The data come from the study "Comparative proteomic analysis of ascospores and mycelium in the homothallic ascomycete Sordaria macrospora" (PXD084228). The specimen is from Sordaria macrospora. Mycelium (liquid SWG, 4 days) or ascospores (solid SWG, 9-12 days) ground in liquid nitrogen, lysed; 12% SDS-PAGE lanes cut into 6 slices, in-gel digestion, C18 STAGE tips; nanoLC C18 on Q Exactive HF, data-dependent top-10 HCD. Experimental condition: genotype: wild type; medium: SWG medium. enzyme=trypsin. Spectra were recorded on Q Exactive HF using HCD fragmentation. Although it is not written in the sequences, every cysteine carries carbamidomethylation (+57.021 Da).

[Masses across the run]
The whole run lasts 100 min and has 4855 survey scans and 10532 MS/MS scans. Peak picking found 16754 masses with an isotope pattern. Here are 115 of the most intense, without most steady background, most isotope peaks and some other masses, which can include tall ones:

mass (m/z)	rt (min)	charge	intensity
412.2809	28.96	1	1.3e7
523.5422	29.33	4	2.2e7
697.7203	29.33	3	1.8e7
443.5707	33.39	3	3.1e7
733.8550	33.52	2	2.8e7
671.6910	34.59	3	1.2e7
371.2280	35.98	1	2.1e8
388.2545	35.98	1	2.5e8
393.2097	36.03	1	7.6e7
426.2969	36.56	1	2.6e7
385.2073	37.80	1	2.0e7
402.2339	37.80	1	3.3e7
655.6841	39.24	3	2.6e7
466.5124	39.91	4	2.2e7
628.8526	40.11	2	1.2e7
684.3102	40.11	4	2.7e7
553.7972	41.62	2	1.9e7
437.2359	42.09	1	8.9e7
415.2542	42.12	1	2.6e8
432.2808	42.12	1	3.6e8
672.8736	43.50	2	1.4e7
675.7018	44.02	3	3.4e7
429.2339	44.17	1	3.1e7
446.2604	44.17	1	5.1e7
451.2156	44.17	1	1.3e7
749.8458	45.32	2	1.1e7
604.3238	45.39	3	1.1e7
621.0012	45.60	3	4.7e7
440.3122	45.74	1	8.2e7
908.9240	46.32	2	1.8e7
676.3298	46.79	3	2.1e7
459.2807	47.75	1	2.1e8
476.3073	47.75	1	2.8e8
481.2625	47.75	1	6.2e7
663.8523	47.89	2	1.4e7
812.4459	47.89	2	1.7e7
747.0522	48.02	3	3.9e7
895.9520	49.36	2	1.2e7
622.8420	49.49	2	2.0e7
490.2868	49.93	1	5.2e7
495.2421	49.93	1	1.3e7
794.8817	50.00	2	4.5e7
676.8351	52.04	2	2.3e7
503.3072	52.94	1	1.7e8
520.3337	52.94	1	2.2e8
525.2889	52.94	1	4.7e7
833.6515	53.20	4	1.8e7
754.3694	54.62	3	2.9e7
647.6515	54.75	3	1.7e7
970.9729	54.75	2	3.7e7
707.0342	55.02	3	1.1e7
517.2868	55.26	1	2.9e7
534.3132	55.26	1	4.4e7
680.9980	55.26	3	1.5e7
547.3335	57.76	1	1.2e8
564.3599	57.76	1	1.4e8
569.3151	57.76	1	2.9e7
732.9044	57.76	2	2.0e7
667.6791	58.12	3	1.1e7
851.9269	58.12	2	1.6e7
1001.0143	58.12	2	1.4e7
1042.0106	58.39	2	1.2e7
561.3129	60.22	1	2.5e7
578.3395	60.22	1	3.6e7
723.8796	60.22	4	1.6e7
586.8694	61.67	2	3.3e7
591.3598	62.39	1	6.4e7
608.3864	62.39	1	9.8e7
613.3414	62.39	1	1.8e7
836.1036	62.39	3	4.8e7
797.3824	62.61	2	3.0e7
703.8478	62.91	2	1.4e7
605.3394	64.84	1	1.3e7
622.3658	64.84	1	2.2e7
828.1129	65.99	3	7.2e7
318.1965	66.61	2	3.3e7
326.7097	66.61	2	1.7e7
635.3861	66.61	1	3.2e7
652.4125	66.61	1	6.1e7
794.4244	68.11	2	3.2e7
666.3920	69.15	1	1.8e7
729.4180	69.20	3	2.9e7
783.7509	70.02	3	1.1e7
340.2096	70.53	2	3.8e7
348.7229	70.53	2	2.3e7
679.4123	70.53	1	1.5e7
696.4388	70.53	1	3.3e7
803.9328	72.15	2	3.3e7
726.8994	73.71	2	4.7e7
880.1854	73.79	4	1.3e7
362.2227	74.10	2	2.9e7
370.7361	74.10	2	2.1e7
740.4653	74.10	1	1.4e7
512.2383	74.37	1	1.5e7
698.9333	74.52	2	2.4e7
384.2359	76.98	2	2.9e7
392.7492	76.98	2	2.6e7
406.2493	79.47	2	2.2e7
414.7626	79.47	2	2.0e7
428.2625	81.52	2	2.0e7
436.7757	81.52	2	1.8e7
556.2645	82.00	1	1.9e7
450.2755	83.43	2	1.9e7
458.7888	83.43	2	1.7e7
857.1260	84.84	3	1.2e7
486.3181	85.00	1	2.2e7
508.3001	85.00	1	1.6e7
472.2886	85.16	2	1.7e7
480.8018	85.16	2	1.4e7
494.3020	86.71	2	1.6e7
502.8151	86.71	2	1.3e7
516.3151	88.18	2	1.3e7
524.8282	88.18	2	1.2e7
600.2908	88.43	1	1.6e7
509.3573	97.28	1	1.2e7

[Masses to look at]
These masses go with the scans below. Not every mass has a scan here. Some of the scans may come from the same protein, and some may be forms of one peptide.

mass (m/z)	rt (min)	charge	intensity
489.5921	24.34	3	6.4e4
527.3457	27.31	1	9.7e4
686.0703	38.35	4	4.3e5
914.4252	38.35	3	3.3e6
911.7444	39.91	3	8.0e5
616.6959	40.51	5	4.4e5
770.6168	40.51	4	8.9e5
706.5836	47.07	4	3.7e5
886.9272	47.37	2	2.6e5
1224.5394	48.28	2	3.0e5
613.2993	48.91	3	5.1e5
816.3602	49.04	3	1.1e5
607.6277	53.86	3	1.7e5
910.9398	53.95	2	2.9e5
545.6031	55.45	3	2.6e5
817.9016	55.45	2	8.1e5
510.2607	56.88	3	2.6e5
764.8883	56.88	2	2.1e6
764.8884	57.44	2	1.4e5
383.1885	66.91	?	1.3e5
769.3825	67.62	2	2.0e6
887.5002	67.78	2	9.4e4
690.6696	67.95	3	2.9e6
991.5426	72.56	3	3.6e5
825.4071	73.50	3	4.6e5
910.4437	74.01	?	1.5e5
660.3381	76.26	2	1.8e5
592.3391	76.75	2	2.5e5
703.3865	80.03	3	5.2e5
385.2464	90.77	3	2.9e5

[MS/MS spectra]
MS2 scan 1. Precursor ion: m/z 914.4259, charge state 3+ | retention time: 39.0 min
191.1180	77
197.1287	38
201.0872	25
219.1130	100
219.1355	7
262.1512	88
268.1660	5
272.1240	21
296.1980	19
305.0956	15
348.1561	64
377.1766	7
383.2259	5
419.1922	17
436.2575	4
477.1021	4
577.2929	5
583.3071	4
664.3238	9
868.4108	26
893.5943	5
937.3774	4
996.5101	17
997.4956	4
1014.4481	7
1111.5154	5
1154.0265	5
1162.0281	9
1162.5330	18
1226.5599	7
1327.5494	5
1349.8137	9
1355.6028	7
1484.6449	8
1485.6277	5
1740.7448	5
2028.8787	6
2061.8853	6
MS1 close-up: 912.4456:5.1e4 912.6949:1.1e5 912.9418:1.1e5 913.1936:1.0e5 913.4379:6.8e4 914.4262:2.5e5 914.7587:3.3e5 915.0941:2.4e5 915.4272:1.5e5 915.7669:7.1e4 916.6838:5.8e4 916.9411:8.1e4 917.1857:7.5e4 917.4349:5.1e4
Best candidate: FAEAPVVSAEQQEEDDKGFSTVDSR
Conf.: 99%
Next best: none in contention
Annotation:
- 262.1512: y(2)
- 377.1766: y(3)
- 577.2929: y(5)
- 664.3238: y(6)
- 868.4108: y(8)
- 996.5101: y(9)
- 1226.5599: y(11)
- 1355.6028: y(12)
- 1484.6449: y(13)
- 1740.7448: y(15)
- 1014.4481: y(18)++
- 1162.0281: y(21)++
- 219.1130: b(2)
- 348.1561: b(3)
- 419.1922: b(4)
- 191.1180: a(2)
- 197.1287: internal PV
- 201.0872: internal AE
- 268.1660: internal APV
- 272.1240: internal AEA
- 296.1980: internal PVV
- 383.2259: internal PVVS
- 583.3071: internal PVVSAE
- 1162.5330: y(21)++ isotope

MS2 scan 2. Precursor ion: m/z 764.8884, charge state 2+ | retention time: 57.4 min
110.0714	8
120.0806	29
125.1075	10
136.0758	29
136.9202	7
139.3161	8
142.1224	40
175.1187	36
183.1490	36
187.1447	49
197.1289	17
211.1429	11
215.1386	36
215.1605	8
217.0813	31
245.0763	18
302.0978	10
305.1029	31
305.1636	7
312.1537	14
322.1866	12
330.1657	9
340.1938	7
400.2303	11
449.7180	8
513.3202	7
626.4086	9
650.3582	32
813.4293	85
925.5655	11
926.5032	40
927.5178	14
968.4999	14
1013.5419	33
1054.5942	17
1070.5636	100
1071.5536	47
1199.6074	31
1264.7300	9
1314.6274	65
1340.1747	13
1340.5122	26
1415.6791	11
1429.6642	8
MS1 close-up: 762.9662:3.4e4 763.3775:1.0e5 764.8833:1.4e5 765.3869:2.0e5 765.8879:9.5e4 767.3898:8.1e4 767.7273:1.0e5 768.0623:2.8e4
Best candidate: LTDEGSLYNTIFR
Conf.: 99%
Next best: none in contention
Annotation:
- 175.1187: y(1)
- 322.1866: y(2)
- 650.3582: y(5)
- 813.4293: y(6)
- 926.5032: y(7)
- 1013.5419: y(8)
- 1070.5636: y(9)
- 1199.6074: y(10)
- 1314.6274: y(11)
- 1415.6791: y(12)
- 215.1386: b(2)
- 330.1657: b(3)
- 305.1636: y(2)-NH3
- 197.1289: b(2)-H2O
- 312.1537: b(3)-H2O
- 187.1447: a(2)
- 217.0813: internal TD
- 245.0763: internal DE
- 302.0978: internal DEG
- 120.0806: F immonium
- 136.0758: Y immonium

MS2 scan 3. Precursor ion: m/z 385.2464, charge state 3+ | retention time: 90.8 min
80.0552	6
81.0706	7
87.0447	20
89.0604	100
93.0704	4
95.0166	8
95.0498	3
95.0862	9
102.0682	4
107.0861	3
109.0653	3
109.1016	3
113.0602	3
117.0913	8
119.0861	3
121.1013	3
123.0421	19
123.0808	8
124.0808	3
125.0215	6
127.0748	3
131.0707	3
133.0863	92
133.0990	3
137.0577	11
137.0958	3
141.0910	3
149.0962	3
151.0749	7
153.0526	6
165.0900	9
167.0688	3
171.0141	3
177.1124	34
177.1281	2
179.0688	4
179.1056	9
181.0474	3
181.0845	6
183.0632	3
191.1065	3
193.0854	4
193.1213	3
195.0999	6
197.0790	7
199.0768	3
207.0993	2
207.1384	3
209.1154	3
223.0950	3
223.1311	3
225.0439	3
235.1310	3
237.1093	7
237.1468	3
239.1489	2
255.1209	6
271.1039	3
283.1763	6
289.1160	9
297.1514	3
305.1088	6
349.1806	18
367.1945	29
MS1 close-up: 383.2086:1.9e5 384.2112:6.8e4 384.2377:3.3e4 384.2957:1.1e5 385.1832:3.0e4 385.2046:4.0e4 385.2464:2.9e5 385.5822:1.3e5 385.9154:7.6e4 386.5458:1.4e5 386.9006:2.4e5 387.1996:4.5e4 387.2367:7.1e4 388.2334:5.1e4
Best candidate: none found

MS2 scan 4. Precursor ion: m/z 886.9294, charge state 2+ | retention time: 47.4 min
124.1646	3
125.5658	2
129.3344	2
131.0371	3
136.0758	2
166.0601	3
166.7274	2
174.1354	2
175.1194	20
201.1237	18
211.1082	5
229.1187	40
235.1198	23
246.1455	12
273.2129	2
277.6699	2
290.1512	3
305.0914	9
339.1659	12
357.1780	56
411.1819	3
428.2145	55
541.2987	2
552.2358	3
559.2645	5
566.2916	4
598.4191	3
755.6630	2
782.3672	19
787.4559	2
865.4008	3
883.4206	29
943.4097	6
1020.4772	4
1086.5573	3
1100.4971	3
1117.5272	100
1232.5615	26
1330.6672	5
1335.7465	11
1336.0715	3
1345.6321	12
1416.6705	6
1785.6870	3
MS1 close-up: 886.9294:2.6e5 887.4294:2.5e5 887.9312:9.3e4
Best candidate: [Formyl]-SLQAIDPHTSEYIDR
Conf.: 85%
Next best: none in contention
Annotation:
- 175.1194: y(1)
- 290.1512: y(2)
- 566.2916: y(4)
- 782.3672: y(6)
- 883.4206: y(7)
- 1020.4772: y(8)
- 1117.5272: y(9)
- 559.2645: y(9)++
- 1232.5615: y(10)
- 1345.6321: y(11)
- 1416.6705: y(12)
- 229.1187: b(2)
- 357.1780: b(3)
- 428.2145: b(4)
- 541.2987: b(5)
- 865.4008: y(7)-H2O
- 1100.4971: y(9)-NH3
- 211.1082: b(2)-H2O
- 339.1659: b(3)-H2O
- 411.1819: b(4)-NH3
- 201.1237: a(2)
- 235.1198: internal PH
- 136.0758: Y immonium

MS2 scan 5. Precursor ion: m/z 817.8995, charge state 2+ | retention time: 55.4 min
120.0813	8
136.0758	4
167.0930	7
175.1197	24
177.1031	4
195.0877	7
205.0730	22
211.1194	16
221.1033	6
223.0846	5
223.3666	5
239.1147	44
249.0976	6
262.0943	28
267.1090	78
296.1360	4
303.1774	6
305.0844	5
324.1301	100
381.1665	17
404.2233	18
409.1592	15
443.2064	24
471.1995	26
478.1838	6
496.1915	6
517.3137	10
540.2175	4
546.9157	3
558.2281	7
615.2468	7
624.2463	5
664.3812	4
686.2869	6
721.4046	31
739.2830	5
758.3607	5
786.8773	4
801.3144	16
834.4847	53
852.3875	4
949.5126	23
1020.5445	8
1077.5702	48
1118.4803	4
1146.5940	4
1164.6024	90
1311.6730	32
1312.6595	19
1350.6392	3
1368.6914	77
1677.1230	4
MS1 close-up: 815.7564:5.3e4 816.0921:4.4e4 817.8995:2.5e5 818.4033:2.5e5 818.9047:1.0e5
Best candidate: [Formyl]-THGFSGADLGFITQR
Conf.: 90%
Next best: none in contention
Annotation:
- 175.1197: y(1)
- 303.1774: y(2)
- 404.2233: y(3)
- 517.3137: y(4)
- 664.3812: y(5)
- 721.4046: y(6)
- 834.4847: y(7)
- 949.5126: y(8)
- 1020.5445: y(9)
- 1077.5702: y(10)
- 1164.6024: y(11)
- 1311.6730: y(12)
- 1368.6914: y(13)
- 267.1090: b(2)
- 324.1301: b(3)
- 471.1995: b(4)
- 558.2281: b(5)
- 615.2468: b(6)
- 686.2869: b(7)
- 801.3144: b(8)
- 1118.4803: b(11)
- 1146.5940: y(11)-H2O
- 249.0976: b(2)-H2O
- 540.2175: b(5)-H2O
- 239.1147: a(2)
- 296.1360: a(3)
- 443.2064: a(4)
- 167.0930: internal HG-CO
- 195.0877: internal HG
- 120.0813: F immonium

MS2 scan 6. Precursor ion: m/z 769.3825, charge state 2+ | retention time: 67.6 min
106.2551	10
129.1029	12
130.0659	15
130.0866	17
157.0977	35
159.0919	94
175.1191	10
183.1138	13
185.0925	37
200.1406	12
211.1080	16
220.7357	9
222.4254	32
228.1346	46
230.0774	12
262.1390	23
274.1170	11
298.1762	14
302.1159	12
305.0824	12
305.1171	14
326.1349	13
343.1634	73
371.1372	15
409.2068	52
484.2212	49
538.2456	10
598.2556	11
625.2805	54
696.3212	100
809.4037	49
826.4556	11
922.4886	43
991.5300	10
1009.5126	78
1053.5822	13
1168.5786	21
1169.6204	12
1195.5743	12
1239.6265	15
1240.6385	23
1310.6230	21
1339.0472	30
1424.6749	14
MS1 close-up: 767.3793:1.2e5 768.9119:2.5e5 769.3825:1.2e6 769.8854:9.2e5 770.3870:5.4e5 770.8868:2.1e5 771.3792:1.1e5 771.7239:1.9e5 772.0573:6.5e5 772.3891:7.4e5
Best candidate: INDWSLIASEFDK
Conf.: 99%
Next best: none in contention
Annotation:
- 262.1390: y(2)
- 409.2068: y(3)
- 538.2456: y(4)
- 625.2805: y(5)
- 696.3212: y(6)
- 809.4037: y(7)
- 922.4886: y(8)
- 1009.5126: y(9)
- 1310.6230: y(11)
- 1424.6749: y(12)
- 228.1346: b(2)
- 343.1634: b(3)
- 129.1029: y(1)-H2O
- 130.0866: y(1)-NH3
- 211.1080: b(2)-NH3
- 326.1349: b(3)-NH3
- 598.2556: b(5)-H2O
- 200.1406: a(2)
- 230.0774: internal ND
- 274.1170: internal WS
- 302.1159: internal DW
- 159.0919: W immonium

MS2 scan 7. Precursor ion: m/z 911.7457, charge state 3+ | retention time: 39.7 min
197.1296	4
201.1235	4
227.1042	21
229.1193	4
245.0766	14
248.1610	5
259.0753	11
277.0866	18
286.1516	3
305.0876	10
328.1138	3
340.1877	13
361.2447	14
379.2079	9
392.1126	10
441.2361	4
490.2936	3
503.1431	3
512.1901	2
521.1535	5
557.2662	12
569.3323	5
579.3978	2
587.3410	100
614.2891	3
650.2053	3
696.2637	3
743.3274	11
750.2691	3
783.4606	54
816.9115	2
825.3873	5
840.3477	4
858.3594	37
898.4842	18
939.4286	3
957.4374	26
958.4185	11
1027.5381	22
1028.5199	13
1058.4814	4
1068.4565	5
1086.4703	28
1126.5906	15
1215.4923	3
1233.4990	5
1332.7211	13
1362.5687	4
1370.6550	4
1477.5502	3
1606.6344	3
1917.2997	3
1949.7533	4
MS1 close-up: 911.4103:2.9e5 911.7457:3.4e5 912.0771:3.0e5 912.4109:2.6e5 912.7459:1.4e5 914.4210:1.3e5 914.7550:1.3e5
Best candidate: EREAAGEDVEM[Oxidation]EDEVEDPVPELTK selected as M+1
Conf.: 99%
Next best: none in contention
Annotation:
- 248.1610: y(2)
- 361.2447: y(3)
- 490.2936: y(4)
- 587.3410: y(5)
- 783.4606: y(7)
- 898.4842: y(8)
- 1027.5381: y(9)
- 1126.5906: y(10)
- 1370.6550: y(12)
- 286.1516: b(2)
- 557.2662: b(5)
- 614.2891: b(6)
- 743.3274: b(7)
- 858.3594: b(8)
- 957.4374: b(9)
- 1086.4703: b(10)
- 1233.4990: b(11)
- 1362.5687: b(12)
- 1477.5502: b(13)
- 1606.6344: b(14)
- 1949.7533: b(17)
- 569.3323: y(5)-H2O
- 441.2361: y(8)-NH3++
- 840.3477: b(8)-H2O
- 939.4286: b(9)-H2O
- 1068.4565: b(10)-H2O
- 1215.4923: b(11)-H2O
- 1058.4814: a(10)
- 197.1296: internal PV
- 201.1235: internal VE-CO
- 227.1042: internal PE
- 229.1193: internal VE
- 245.0766: internal ED
- 259.0753: internal EM[Oxidation]-H2O
- 277.0866: internal EM[Oxidation]
- 340.1877: internal PEL
- 392.1126: internal M[Oxidation]ED
- 521.1535: internal EM[Oxidation]ED

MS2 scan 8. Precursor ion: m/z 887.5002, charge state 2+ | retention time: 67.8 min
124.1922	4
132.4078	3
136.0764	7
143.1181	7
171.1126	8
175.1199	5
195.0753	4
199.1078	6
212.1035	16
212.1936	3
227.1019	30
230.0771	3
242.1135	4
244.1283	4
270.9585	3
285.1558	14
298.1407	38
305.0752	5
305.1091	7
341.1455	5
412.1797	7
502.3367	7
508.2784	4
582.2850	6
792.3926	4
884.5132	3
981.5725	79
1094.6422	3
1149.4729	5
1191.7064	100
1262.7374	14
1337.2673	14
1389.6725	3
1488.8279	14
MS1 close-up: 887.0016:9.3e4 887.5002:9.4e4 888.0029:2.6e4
Best candidate: AVNPEAPLPPVADILTR selected as M+1
Conf.: 99%
Next best: none in contention
Annotation:
- 175.1199: y(1)
- 502.3367: y(4)
- 884.5132: y(8)
- 981.5725: y(9)
- 1094.6422: y(10)
- 1191.7064: y(11)
- 1262.7374: y(12)
- 1488.8279: y(14)
- 171.1126: b(2)
- 285.1558: b(3)
- 582.2850: b(6)
- 143.1181: a(2)
- 199.1078: internal PE-CO
- 212.1035: internal NP
- 227.1019: internal PE
- 298.1407: internal PEA
- 341.1455: internal NPE
- 412.1797: internal NPEA
- 508.2784: internal PEAPL

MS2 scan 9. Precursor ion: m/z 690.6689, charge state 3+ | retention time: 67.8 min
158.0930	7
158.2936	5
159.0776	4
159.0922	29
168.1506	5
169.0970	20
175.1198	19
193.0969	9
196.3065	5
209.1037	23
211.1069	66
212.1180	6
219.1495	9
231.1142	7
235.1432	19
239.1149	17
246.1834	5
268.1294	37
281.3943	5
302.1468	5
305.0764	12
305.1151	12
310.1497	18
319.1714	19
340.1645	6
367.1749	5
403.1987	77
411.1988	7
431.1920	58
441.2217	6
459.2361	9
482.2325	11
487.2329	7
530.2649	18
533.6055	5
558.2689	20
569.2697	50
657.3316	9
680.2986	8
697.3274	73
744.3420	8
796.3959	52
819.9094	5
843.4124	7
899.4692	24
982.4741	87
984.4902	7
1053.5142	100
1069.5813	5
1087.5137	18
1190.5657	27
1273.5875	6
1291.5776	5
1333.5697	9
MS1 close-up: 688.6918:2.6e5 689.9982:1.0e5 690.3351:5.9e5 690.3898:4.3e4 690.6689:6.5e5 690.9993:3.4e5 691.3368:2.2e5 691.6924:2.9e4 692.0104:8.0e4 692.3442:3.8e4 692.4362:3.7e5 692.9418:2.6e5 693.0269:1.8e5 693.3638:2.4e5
Best candidate: unidentified

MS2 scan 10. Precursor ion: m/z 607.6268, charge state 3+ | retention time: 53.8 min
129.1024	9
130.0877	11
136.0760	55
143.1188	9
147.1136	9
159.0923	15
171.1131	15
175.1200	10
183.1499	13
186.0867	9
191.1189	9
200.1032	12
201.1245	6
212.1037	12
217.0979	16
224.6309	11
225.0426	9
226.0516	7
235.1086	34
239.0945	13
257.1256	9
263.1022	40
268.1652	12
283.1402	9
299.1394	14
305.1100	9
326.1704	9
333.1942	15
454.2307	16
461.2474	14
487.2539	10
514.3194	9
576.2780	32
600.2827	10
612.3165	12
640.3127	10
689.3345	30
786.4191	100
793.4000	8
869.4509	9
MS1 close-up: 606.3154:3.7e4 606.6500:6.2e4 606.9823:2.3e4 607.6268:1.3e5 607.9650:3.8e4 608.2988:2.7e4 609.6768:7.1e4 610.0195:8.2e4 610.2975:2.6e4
Best candidate: FDLGAGGAAQM[Oxidation]PLDQWK
Conf.: 90%
Next best: none in contention
Annotation:
- 147.1136: y(1)
- 333.1942: y(2)
- 461.2474: y(3)
- 576.2780: y(4)
- 786.4191: y(6)
- 263.1022: b(2)
- 689.3345: b(8)
- 129.1024: y(1)-H2O
- 130.0877: y(1)-NH3
- 869.4509: y(7)-CH4SO
- 600.2827: b(7)-H2O
- 235.1086: a(2)
- 143.1188: internal LG-CO
- 171.1131: internal LG
- 186.0867: internal GAG
- 200.1032: internal AQ
- 257.1256: internal AGGA
- 326.1704: internal PLD
- 454.2307: internal PLDQ
- 640.3127: internal PLDQW
- 159.0923: W immonium

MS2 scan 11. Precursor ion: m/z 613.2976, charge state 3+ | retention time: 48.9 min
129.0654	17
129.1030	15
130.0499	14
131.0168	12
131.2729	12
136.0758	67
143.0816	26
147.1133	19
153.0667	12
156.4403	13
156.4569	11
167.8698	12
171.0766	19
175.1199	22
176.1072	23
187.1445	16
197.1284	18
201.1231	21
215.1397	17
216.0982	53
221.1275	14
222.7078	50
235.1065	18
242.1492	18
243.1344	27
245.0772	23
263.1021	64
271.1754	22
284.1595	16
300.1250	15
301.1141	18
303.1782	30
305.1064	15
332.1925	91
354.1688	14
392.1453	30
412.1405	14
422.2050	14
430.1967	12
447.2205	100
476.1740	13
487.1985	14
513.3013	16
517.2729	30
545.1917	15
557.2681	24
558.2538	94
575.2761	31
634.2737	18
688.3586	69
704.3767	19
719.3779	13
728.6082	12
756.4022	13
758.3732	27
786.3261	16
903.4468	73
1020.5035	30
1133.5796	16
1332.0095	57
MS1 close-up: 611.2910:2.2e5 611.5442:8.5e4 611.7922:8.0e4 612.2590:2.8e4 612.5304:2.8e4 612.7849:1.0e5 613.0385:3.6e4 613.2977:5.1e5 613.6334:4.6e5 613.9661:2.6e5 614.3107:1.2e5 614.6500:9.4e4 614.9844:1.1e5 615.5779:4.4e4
Best candidate: FDELESTISQIQN[Deamidated]GQK
Conf.: 99%
Next best: none in contention
Annotation:
- 147.1133: y(1)
- 332.1925: y(3)
- 447.2205: y(4)
- 575.2761: y(5)
- 688.3586: y(6)
- 903.4468: y(8)
- 263.1021: b(2)
- 392.1453: b(3)
- 634.2737: b(5)
- 129.1030: y(1)-H2O
- 430.1967: y(4)-NH3
- 558.2538: y(5)-NH3
- 235.1065: a(2)
- 301.1141: internal QN[Deamidated]G

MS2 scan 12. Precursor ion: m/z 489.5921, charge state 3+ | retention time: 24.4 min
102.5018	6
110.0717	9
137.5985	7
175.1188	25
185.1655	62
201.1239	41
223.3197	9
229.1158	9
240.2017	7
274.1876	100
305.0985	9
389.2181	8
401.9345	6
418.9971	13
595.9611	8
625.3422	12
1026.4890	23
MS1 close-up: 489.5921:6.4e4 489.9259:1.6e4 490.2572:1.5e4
Best candidate: IVDLGSQEHVDVR
Conf.: 90%
Next best: none in contention
Annotation:
- 175.1188: y(1)
- 274.1876: y(2)
- 137.5985: y(2)++
- 389.2181: y(3)
- 625.3422: y(5)
- 1026.4890: y(9)
- 185.1655: a(2)
- 110.0717: H immonium

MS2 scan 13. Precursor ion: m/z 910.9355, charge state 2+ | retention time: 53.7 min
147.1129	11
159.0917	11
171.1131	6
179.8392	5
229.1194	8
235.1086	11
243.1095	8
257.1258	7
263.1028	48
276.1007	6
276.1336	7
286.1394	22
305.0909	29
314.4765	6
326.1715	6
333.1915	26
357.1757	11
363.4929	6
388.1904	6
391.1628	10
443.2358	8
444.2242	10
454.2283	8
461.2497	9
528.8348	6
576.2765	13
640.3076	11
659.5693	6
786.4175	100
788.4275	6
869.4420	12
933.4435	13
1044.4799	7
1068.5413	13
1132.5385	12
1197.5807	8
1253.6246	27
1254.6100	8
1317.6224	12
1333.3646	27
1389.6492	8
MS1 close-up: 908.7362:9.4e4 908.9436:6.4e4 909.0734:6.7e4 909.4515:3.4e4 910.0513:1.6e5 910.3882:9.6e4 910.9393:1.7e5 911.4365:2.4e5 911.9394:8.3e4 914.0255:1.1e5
The same neutral mass as scan 10, at another charge and at about the same time. Shared peaks include that scan's b(2), y(1), y(2), y(3), y(4) and y(6).
Best candidate: FDLGAGGAAQM[Oxidation]PLDQWK
Conf.: 99%
Next best: none in contention
Annotation:
- 147.1129: y(1)
- 333.1915: y(2)
- 461.2497: y(3)
- 576.2765: y(4)
- 786.4175: y(6)
- 933.4435: y(7)
- 1132.5385: y(9)
- 1317.6224: y(12)
- 263.1028: b(2)
- 443.2358: y(3)-H2O
- 444.2242: y(3)-NH3
- 1044.4799: y(8)-NH3
- 1068.5413: y(9)-CH4SO
- 1253.6246: y(12)-CH4SO
- 235.1086: a(2)
- 171.1131: internal LG
- 229.1194: internal DL
- 243.1095: internal GAGG
- 257.1258: internal AGGA
- 276.1007: internal QM[Oxidation]
- 286.1394: internal DLG
- 326.1715: internal PLD
- 357.1757: internal LDQ
- 454.2283: internal PLDQ
- 640.3076: internal PLDQW
- 159.0917: W immonium

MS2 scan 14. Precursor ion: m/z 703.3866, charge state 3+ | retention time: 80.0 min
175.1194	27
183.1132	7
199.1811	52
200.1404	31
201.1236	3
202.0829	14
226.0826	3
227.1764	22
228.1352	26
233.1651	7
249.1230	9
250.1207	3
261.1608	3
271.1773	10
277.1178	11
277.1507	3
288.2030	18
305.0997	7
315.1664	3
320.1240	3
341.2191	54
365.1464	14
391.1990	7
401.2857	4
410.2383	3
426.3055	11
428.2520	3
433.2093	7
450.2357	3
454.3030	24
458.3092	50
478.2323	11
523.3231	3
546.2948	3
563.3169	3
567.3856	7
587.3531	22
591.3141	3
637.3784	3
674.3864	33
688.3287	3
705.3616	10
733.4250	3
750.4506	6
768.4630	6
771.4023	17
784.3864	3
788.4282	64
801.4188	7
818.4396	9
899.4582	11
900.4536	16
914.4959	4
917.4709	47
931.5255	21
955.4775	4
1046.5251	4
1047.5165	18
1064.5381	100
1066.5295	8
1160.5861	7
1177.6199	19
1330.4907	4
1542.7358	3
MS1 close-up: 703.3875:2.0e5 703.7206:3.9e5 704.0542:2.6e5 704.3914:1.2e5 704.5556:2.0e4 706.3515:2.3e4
Best candidate: LINILSNYLFENSEGIIR
Conf.: 99%
Next best: none in contention
Annotation:
- 175.1194: y(1)
- 288.2030: y(2)
- 401.2857: y(3)
- 458.3092: y(4)
- 587.3531: y(5)
- 674.3864: y(6)
- 788.4282: y(7)
- 917.4709: y(8)
- 1064.5381: y(9)
- 1177.6199: y(10)
- 227.1764: b(2)
- 341.2191: b(3)
- 454.3030: b(4)
- 567.3856: b(5)
- 768.4630: b(7)
- 931.5255: b(8)
- 271.1773: y(2)-NH3
- 771.4023: y(7)-NH3
- 899.4582: y(8)-H2O
- 450.2357: y(8)-H2O++
- 1046.5251: y(9)-H2O
- 1047.5165: y(9)-NH3
- 1160.5861: y(10)-NH3
- 750.4506: b(7)-H2O
- 914.4959: b(8)-NH3
- 199.1811: a(2)
- 426.3055: a(4)
- 183.1132: internal LS-H2O
- 200.1404: internal IN-CO
- 201.1236: internal LS
- 202.0829: internal SN
- 228.1352: internal IN
- 233.1651: internal LF-CO
- 249.1230: internal FE-CO
- 261.1608: internal LF
- 277.1178: internal FE
- 315.1664: internal LSN
- 365.1464: internal SNY
- 391.1990: internal NYL
- 428.2520: internal NILS
- 478.2323: internal LSNY

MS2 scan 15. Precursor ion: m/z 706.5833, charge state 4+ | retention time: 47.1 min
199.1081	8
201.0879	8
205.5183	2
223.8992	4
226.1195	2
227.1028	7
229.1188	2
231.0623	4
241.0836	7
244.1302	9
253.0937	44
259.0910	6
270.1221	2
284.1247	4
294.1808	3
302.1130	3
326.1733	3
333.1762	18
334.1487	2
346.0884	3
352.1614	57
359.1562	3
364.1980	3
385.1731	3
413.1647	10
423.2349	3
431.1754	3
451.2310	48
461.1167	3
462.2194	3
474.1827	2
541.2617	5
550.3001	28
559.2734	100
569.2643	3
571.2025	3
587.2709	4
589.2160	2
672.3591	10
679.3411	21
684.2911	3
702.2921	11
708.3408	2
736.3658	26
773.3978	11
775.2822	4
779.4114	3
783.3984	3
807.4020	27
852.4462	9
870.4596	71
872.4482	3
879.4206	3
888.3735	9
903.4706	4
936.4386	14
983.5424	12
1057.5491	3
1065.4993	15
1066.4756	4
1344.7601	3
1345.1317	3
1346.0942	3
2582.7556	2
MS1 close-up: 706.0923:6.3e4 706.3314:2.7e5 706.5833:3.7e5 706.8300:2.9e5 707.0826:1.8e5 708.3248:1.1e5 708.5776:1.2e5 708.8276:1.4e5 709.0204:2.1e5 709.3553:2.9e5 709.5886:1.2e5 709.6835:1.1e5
Best candidate: DHVVVEGAEEWDDDDKLPTIPEGEK selected as M+1
Conf.: 99%
Next best: none in contention
Annotation:
- 333.1762: y(3)
- 462.2194: y(4)
- 559.2734: y(5)
- 672.3591: y(6)
- 773.3978: y(7)
- 870.4596: y(8)
- 983.5424: y(9)
- 879.4206: y(15)++
- 253.0937: b(2)
- 352.1614: b(3)
- 451.2310: b(4)
- 226.1195: b(4)++
- 550.3001: b(5)
- 679.3411: b(6)
- 736.3658: b(7)
- 807.4020: b(8)
- 936.4386: b(9)
- 1065.4993: b(10)
- 541.2617: y(5)-H2O
- 852.4462: y(8)-H2O
- 1345.1317: y(24)-H2O++
- 334.1487: b(3)-H2O
- 423.2349: a(4)
- 779.4114: a(8)
- 199.1081: internal PT
- 201.0879: internal AE
- 227.1028: internal PE
- 229.1188: internal VE
- 231.0623: internal DD
- 241.0836: internal EE-H2O
- 244.1302: internal DK
- 259.0910: internal EE
- 284.1247: internal PEG
- 302.1130: internal WD
- 346.0884: internal DDD
- 359.1562: internal DDK
- 413.1647: internal PEGE
- 461.1167: internal DDDD
- 474.1827: internal DDDK

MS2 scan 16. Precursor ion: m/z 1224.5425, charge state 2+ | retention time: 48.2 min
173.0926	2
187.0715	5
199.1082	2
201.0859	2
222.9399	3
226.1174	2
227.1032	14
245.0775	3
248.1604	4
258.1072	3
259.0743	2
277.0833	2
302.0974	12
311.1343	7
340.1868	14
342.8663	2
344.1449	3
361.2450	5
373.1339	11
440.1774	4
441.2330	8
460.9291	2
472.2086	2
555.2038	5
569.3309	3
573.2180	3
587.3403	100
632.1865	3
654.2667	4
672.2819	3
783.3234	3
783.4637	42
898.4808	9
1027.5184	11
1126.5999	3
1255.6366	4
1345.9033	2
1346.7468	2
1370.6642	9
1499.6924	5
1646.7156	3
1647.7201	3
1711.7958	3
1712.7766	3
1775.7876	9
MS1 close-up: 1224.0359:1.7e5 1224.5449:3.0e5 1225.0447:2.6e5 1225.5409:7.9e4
Best candidate: EAAGEDVEM[Oxidation]EDEVEDPVPELTK selected as M+1
Conf.: 99%
Next best: none in contention
Annotation:
- 248.1604: y(2)
- 361.2450: y(3)
- 587.3403: y(5)
- 783.4637: y(7)
- 898.4808: y(8)
- 1027.5184: y(9)
- 1126.5999: y(10)
- 1255.6366: y(11)
- 1370.6642: y(12)
- 1499.6924: y(13)
- 1646.7156: y(14)
- 1775.7876: y(15)
- 201.0859: b(2)
- 573.2180: b(6)
- 672.2819: b(7)
- 569.3309: y(5)-H2O
- 1711.7958: y(15)-CH4SO
- 311.1343: b(4)-H2O
- 440.1774: b(5)-H2O
- 555.2038: b(6)-H2O
- 654.2667: b(7)-H2O
- 783.3234: b(8)-H2O
- 173.0926: a(2)
- 187.0715: internal GE
- 199.1082: internal PE-CO
- 227.1032: internal PE
- 245.0775: internal ED
- 258.1072: internal AGE
- 259.0743: internal EM[Oxidation]-H2O
- 277.0833: internal EM[Oxidation]
- 302.0974: internal GED
- 340.1868: internal PEL
- 344.1449: internal EDV
- 373.1339: internal AGED
- 441.2330: internal PELT
- 1647.7201: y(14) isotope

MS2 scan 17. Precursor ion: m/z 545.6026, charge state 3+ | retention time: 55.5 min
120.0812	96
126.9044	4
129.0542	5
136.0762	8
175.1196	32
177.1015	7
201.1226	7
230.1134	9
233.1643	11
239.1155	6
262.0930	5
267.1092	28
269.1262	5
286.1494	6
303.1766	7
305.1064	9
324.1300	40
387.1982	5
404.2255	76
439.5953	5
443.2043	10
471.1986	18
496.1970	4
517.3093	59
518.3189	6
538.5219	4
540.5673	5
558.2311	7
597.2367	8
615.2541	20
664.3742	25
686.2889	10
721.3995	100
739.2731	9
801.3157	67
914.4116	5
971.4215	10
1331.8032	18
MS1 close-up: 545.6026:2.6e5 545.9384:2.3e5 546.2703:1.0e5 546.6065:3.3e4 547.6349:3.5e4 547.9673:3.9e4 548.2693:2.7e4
Same neutral mass as scan 5, in a different charge state and at about the same time. The peaks in common include that scan's b(7), b(8), y(1), y(2), y(3), y(4), y(5) and y(6).
Best candidate: [Formyl]-THGFSGADLGFITQR
Conf.: 90%
Next best: none in contention
Annotation:
- 175.1196: y(1)
- 303.1766: y(2)
- 404.2255: y(3)
- 517.3093: y(4)
- 664.3742: y(5)
- 721.3995: y(6)
- 267.1092: b(2)
- 324.1300: b(3)
- 471.1986: b(4)
- 558.2311: b(5)
- 615.2541: b(6)
- 686.2889: b(7)
- 801.3157: b(8)
- 971.4215: b(10)
- 286.1494: y(2)-NH3
- 387.1982: y(3)-NH3
- 597.2367: b(6)-H2O
- 239.1155: a(2)
- 443.2043: a(4)
- 230.1134: internal TQ
- 120.0812: F immonium

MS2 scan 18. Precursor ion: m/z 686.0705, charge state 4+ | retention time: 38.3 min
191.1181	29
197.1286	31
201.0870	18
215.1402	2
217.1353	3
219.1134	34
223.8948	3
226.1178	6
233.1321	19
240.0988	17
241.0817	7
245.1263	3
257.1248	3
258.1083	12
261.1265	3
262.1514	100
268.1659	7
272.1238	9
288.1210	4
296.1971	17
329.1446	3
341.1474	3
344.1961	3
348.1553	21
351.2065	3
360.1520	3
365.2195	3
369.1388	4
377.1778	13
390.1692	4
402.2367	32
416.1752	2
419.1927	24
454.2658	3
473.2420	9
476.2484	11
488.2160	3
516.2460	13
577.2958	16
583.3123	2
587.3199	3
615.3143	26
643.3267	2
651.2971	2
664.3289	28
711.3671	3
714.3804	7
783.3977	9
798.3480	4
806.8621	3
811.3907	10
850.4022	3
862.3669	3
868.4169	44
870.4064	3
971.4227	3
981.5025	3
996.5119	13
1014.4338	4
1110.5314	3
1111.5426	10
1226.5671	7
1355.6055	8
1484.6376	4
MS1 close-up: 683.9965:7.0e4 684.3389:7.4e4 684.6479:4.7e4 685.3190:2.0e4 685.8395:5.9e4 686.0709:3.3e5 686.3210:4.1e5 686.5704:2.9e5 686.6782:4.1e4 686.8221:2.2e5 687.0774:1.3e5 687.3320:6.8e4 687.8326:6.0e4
Same neutral mass as scan 1, at another charge. The peaks in common include that scan's y(5), y(6), y(8), y(9), y(11), y(12), y(13) and y(18)++.
Best candidate: FAEAPVVSAEQQEEDDKGFSTVDSR
Conf.: 99%
Next best: none in contention
Annotation:
- 262.1514: y(2)
- 377.1778: y(3)
- 476.2484: y(4)
- 577.2958: y(5)
- 664.3289: y(6)
- 811.3907: y(7)
- 868.4169: y(8)
- 996.5119: y(9)
- 1111.5426: y(10)
- 1226.5671: y(11)
- 1355.6055: y(12)
- 1484.6376: y(13)
- 806.8621: y(14)++
- 1014.4338: y(18)++
- 219.1134: b(2)
- 348.1553: b(3)
- 419.1927: b(4)
- 516.2460: b(5)
- 615.3143: b(6)
- 714.3804: b(7)
- 245.1263: y(2)-NH3
- 360.1520: y(3)-NH3
- 850.4022: y(8)-H2O
- 798.3480: y(14)-NH3++
- 862.3669: y(15)-NH3++
- 783.3977: b(8)-H2O
- 191.1181: a(2)
- 587.3199: a(6)
- 197.1286: internal PV
- 201.0870: internal AE
- 240.0988: internal EQ-H2O
- 257.1248: internal QQ
- 258.1083: internal EQ
- 268.1659: internal APV
- 272.1238: internal AEA
- 288.1210: internal SAE
- 296.1971: internal PVV
- 329.1446: internal AEQ
- 416.1752: internal SAEQ
- 454.2658: internal PVVSA
- 583.3123: internal PVVSAE

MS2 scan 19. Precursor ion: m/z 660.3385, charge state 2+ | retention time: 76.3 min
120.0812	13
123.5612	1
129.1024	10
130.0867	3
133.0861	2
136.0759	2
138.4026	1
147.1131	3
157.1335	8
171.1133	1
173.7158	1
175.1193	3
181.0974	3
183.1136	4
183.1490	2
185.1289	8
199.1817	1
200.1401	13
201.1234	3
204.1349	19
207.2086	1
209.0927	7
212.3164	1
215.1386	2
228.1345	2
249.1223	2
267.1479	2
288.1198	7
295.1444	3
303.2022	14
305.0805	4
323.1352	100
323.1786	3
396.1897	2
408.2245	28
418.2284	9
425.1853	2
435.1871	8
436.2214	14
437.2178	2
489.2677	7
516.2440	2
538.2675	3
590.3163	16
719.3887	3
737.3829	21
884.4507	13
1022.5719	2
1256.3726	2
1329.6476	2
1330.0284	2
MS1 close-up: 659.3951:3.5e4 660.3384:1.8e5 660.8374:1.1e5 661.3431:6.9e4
Best candidate: [Gln->pyro-Glu]-QPNLFFTADVGK
Conf.: 99%
Next best: none in contention
Annotation:
- 147.1131: y(1)
- 204.1349: y(2)
- 303.2022: y(3)
- 418.2284: y(4)
- 489.2677: y(5)
- 590.3163: y(6)
- 737.3829: y(7)
- 884.4507: y(8)
- 209.0927: b(2)
- 323.1352: b(3)
- 436.2214: b(4)
- 129.1024: y(1)-H2O
- 130.0867: y(1)-NH3
- 181.0974: a(2)
- 295.1444: a(3)
- 408.2245: a(4)
- 200.1401: internal NL-CO
- 228.1345: internal NL
- 249.1223: internal FT
- 288.1198: internal TAD
- 396.1897: internal FFT
- 435.1871: internal FTAD
- 120.0812: F immonium

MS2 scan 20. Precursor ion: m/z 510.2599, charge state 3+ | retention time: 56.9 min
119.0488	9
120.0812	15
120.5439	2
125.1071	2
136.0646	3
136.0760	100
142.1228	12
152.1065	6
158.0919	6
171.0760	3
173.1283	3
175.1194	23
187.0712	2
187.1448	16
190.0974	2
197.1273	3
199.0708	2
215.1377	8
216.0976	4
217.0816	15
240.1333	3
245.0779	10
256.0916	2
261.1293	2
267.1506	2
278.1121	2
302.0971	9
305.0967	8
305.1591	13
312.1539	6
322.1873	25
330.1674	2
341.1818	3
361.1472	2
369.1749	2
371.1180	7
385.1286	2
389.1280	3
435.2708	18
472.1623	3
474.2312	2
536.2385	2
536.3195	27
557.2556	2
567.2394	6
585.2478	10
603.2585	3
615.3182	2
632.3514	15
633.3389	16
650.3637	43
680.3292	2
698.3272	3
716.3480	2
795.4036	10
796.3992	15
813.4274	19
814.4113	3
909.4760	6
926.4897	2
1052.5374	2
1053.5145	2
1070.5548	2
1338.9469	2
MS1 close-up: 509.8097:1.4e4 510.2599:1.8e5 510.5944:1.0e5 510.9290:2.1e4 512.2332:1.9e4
Same neutral mass as scan 2, at another charge. The peaks in common include that scan's b(2), b(3), y(1), y(2), y(5), y(6) and y(9).
Best candidate: LTDEGSLYNTIFR
Conf.: 99%
Next best: none in contention
Annotation:
- 175.1194: y(1)
- 322.1873: y(2)
- 435.2708: y(3)
- 536.3195: y(4)
- 650.3637: y(5)
- 813.4274: y(6)
- 1070.5548: y(9)
- 215.1377: b(2)
- 330.1674: b(3)
- 603.2585: b(6)
- 716.3480: b(7)
- 158.0919: y(1)-NH3
- 305.1591: y(2)-NH3
- 632.3514: y(5)-H2O
- 633.3389: y(5)-NH3
- 796.3992: y(6)-NH3
- 909.4760: y(7)-NH3
- 197.1273: b(2)-H2O
- 312.1539: b(3)-H2O
- 585.2478: b(6)-H2O
- 698.3272: b(7)-H2O
- 187.1448: a(2)
- 187.0712: internal EG
- 199.0708: internal TD-H2O
- 216.0976: internal NT
- 217.0816: internal TD
- 245.0779: internal DE
- 278.1121: internal YN
- 302.0971: internal DEG
- 389.1280: internal DEGS
- 120.0812: F immonium
- 136.0760: Y immonium

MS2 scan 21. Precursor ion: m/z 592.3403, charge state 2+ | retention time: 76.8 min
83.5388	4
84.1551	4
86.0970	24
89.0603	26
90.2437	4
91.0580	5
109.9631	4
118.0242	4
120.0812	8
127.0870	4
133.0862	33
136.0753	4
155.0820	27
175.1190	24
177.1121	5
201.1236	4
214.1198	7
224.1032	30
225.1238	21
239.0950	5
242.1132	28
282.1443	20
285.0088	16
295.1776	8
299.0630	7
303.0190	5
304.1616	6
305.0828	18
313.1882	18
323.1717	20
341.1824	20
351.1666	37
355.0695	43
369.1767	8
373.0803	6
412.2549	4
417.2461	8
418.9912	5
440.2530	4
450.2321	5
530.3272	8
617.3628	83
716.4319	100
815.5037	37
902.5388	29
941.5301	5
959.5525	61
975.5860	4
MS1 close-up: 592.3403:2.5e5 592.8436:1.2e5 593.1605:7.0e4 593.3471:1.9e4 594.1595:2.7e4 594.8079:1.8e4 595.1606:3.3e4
Best candidate: [Formyl]-VPGSVVSLIER
Conf.: 85%
Next best: none in contention
Annotation:
- 175.1190: y(1)
- 304.1616: y(2)
- 417.2461: y(3)
- 530.3272: y(4)
- 617.3628: y(5)
- 716.4319: y(6)
- 815.5037: y(7)
- 902.5388: y(8)
- 959.5525: y(9)
- 225.1238: b(2)
- 282.1443: b(3)
- 369.1767: b(4)
- 351.1666: b(4)-H2O
- 450.2321: b(5)-H2O
- 341.1824: a(4)
- 127.0870: internal PG-CO
- 155.0820: internal PG
- 201.1236: internal SL
- 224.1032: internal PGS-H2O
- 242.1132: internal PGS
- 440.2530: internal PGSVV
- 86.0970: L/I immonium

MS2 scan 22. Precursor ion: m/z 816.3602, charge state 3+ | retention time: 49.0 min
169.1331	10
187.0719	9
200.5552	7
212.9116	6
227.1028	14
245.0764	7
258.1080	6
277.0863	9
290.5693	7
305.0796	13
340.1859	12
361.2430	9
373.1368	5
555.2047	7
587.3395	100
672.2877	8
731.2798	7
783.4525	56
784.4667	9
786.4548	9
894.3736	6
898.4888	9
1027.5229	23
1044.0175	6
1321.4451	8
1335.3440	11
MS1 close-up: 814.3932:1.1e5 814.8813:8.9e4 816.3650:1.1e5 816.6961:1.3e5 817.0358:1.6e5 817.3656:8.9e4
Best candidate: EAAGEDVEM[Oxidation]EDEVEDPVPELTK
Conf.: 90%
Next best: none in contention
Annotation:
- 361.2430: y(3)
- 587.3395: y(5)
- 783.4525: y(7)
- 898.4888: y(8)
- 1027.5229: y(9)
- 672.2877: b(7)
- 555.2047: b(6)-H2O
- 187.0719: internal GE
- 227.1028: internal PE
- 245.0764: internal ED
- 258.1080: internal AGE
- 277.0863: internal EM[Oxidation]
- 340.1859: internal PEL
- 373.1368: internal AGED

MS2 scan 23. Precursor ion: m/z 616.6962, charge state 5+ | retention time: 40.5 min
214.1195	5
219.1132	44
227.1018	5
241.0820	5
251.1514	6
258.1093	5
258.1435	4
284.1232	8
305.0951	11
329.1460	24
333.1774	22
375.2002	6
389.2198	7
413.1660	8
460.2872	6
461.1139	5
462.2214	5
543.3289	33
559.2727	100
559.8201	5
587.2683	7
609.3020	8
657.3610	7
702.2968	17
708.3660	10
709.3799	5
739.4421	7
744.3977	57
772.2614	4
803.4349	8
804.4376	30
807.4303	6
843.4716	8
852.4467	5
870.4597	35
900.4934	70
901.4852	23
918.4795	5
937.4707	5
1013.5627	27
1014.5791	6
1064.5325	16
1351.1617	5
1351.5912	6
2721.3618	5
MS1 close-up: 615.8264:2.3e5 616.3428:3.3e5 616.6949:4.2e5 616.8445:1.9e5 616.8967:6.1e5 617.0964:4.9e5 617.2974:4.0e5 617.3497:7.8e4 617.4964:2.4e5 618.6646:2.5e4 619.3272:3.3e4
Best candidate: EKDHVVVEGAEEWDDDDKLPTIPEGEK
Conf.: 90%
Next best: none in contention
Annotation:
- 333.1774: y(3)
- 462.2214: y(4)
- 559.2727: y(5)
- 870.4597: y(8)
- 258.1435: b(2)
- 609.3020: b(5)
- 708.3660: b(6)
- 807.4303: b(7)
- 1064.5325: b(10)
- 852.4467: y(8)-H2O
- 918.4795: b(8)-H2O
- 258.1093: internal EGA
- 284.1232: internal PEG
- 413.1660: internal PEGE
- 461.1139: internal DDDD
Likely interfering peptide: FALGVSNPSALR/2 at m/z 616.34, with b(2) 219.1132, b(4) 389.2198, y(5) 543.3289, y(7) 744.3977, y(8) 843.4716, y(9) 900.4934

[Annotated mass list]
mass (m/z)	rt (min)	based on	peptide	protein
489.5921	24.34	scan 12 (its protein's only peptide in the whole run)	IVDLGSQEHVDVR	Trafficking protein particle complex II-specific subunit 65 IgD3 domain-containing protein (A0A8S9A3P8) (rests on one peptide)
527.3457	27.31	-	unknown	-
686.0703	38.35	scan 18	FAEAPVVSAEQQEEDDKGFSTVDSR	NIP1
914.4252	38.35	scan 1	FAEAPVVSAEQQEEDDKGFSTVDSR	NIP1
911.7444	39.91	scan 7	EREAAGEDVEM[Oxidation]EDEVEDPVPELTK selected as M+1	CDC48 protein (A0A8S8ZNS3)
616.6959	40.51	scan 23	EKDHVVVEGAEEWDDDDKLPTIPEGEK	NIP1
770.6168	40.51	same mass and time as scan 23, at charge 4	EKDHVVVEGAEEWDDDDKLPTIPEGEK	NIP1
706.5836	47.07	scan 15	DHVVVEGAEEWDDDDKLPTIPEGEK selected as M+1	NIP1
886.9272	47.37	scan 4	[Formyl]-SLQAIDPHTSEYIDR	NIP1
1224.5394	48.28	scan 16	EAAGEDVEM[Oxidation]EDEVEDPVPELTK selected as M+1	CDC48 protein (A0A8S8ZNS3)
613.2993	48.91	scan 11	FDELESTISQIQN[Deamidated]GQK	NIP1
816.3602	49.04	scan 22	EAAGEDVEM[Oxidation]EDEVEDPVPELTK	CDC48 protein (A0A8S8ZNS3)
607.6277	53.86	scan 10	FDLGAGGAAQM[Oxidation]PLDQWK	NIP1
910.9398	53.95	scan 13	FDLGAGGAAQM[Oxidation]PLDQWK	NIP1
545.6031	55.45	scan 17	[Formyl]-THGFSGADLGFITQR	CDC48 protein (A0A8S8ZNS3)
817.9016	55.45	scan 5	[Formyl]-THGFSGADLGFITQR	CDC48 protein (A0A8S8ZNS3)
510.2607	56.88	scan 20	LTDEGSLYNTIFR	NIP1
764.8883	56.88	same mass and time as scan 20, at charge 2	LTDEGSLYNTIFR	NIP1
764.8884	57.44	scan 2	LTDEGSLYNTIFR	NIP1
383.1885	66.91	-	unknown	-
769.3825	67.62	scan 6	INDWSLIASEFDK	NIP1
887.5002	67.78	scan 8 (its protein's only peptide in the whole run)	AVNPEAPLPPVADILTR selected as M+1	ATP-dependent DNA helicase II subunit 2 (A0A8S8ZHS4) (rests on one peptide)
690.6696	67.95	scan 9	unknown	-
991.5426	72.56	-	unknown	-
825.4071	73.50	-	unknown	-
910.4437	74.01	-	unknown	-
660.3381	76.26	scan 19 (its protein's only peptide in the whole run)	[Gln->pyro-Glu]-QPNLFFTADVGK	UDP-glucose 6-dehydrogenase (A0A8S8ZIP9) (rests on one peptide)
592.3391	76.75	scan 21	[Formyl]-VPGSVVSLIER	NIP1
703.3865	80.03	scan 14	LINILSNYLFENSEGIIR	NIP1
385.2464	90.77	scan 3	unknown	-

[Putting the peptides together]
- Scans 1, 2, 4, 6, 10, 11, 13, 14, 15, 18, 20, 21 and 23: 10 peptides of Eukaryotic translation initiation factor 3 subunit C (NIP1, A0A8S8ZJD4). These scans cover residues 103-131, 229-253, 315-331, 347-373, 377-387, 395-422 and 493-510 of its 876 residues.
- Scans 5, 7, 16, 17 and 22: 3 peptides of CDC48 protein (SMACR_00109, A0A8S8ZNS3). These scans cover residues 700-714 and 733-756 of its 824 residues.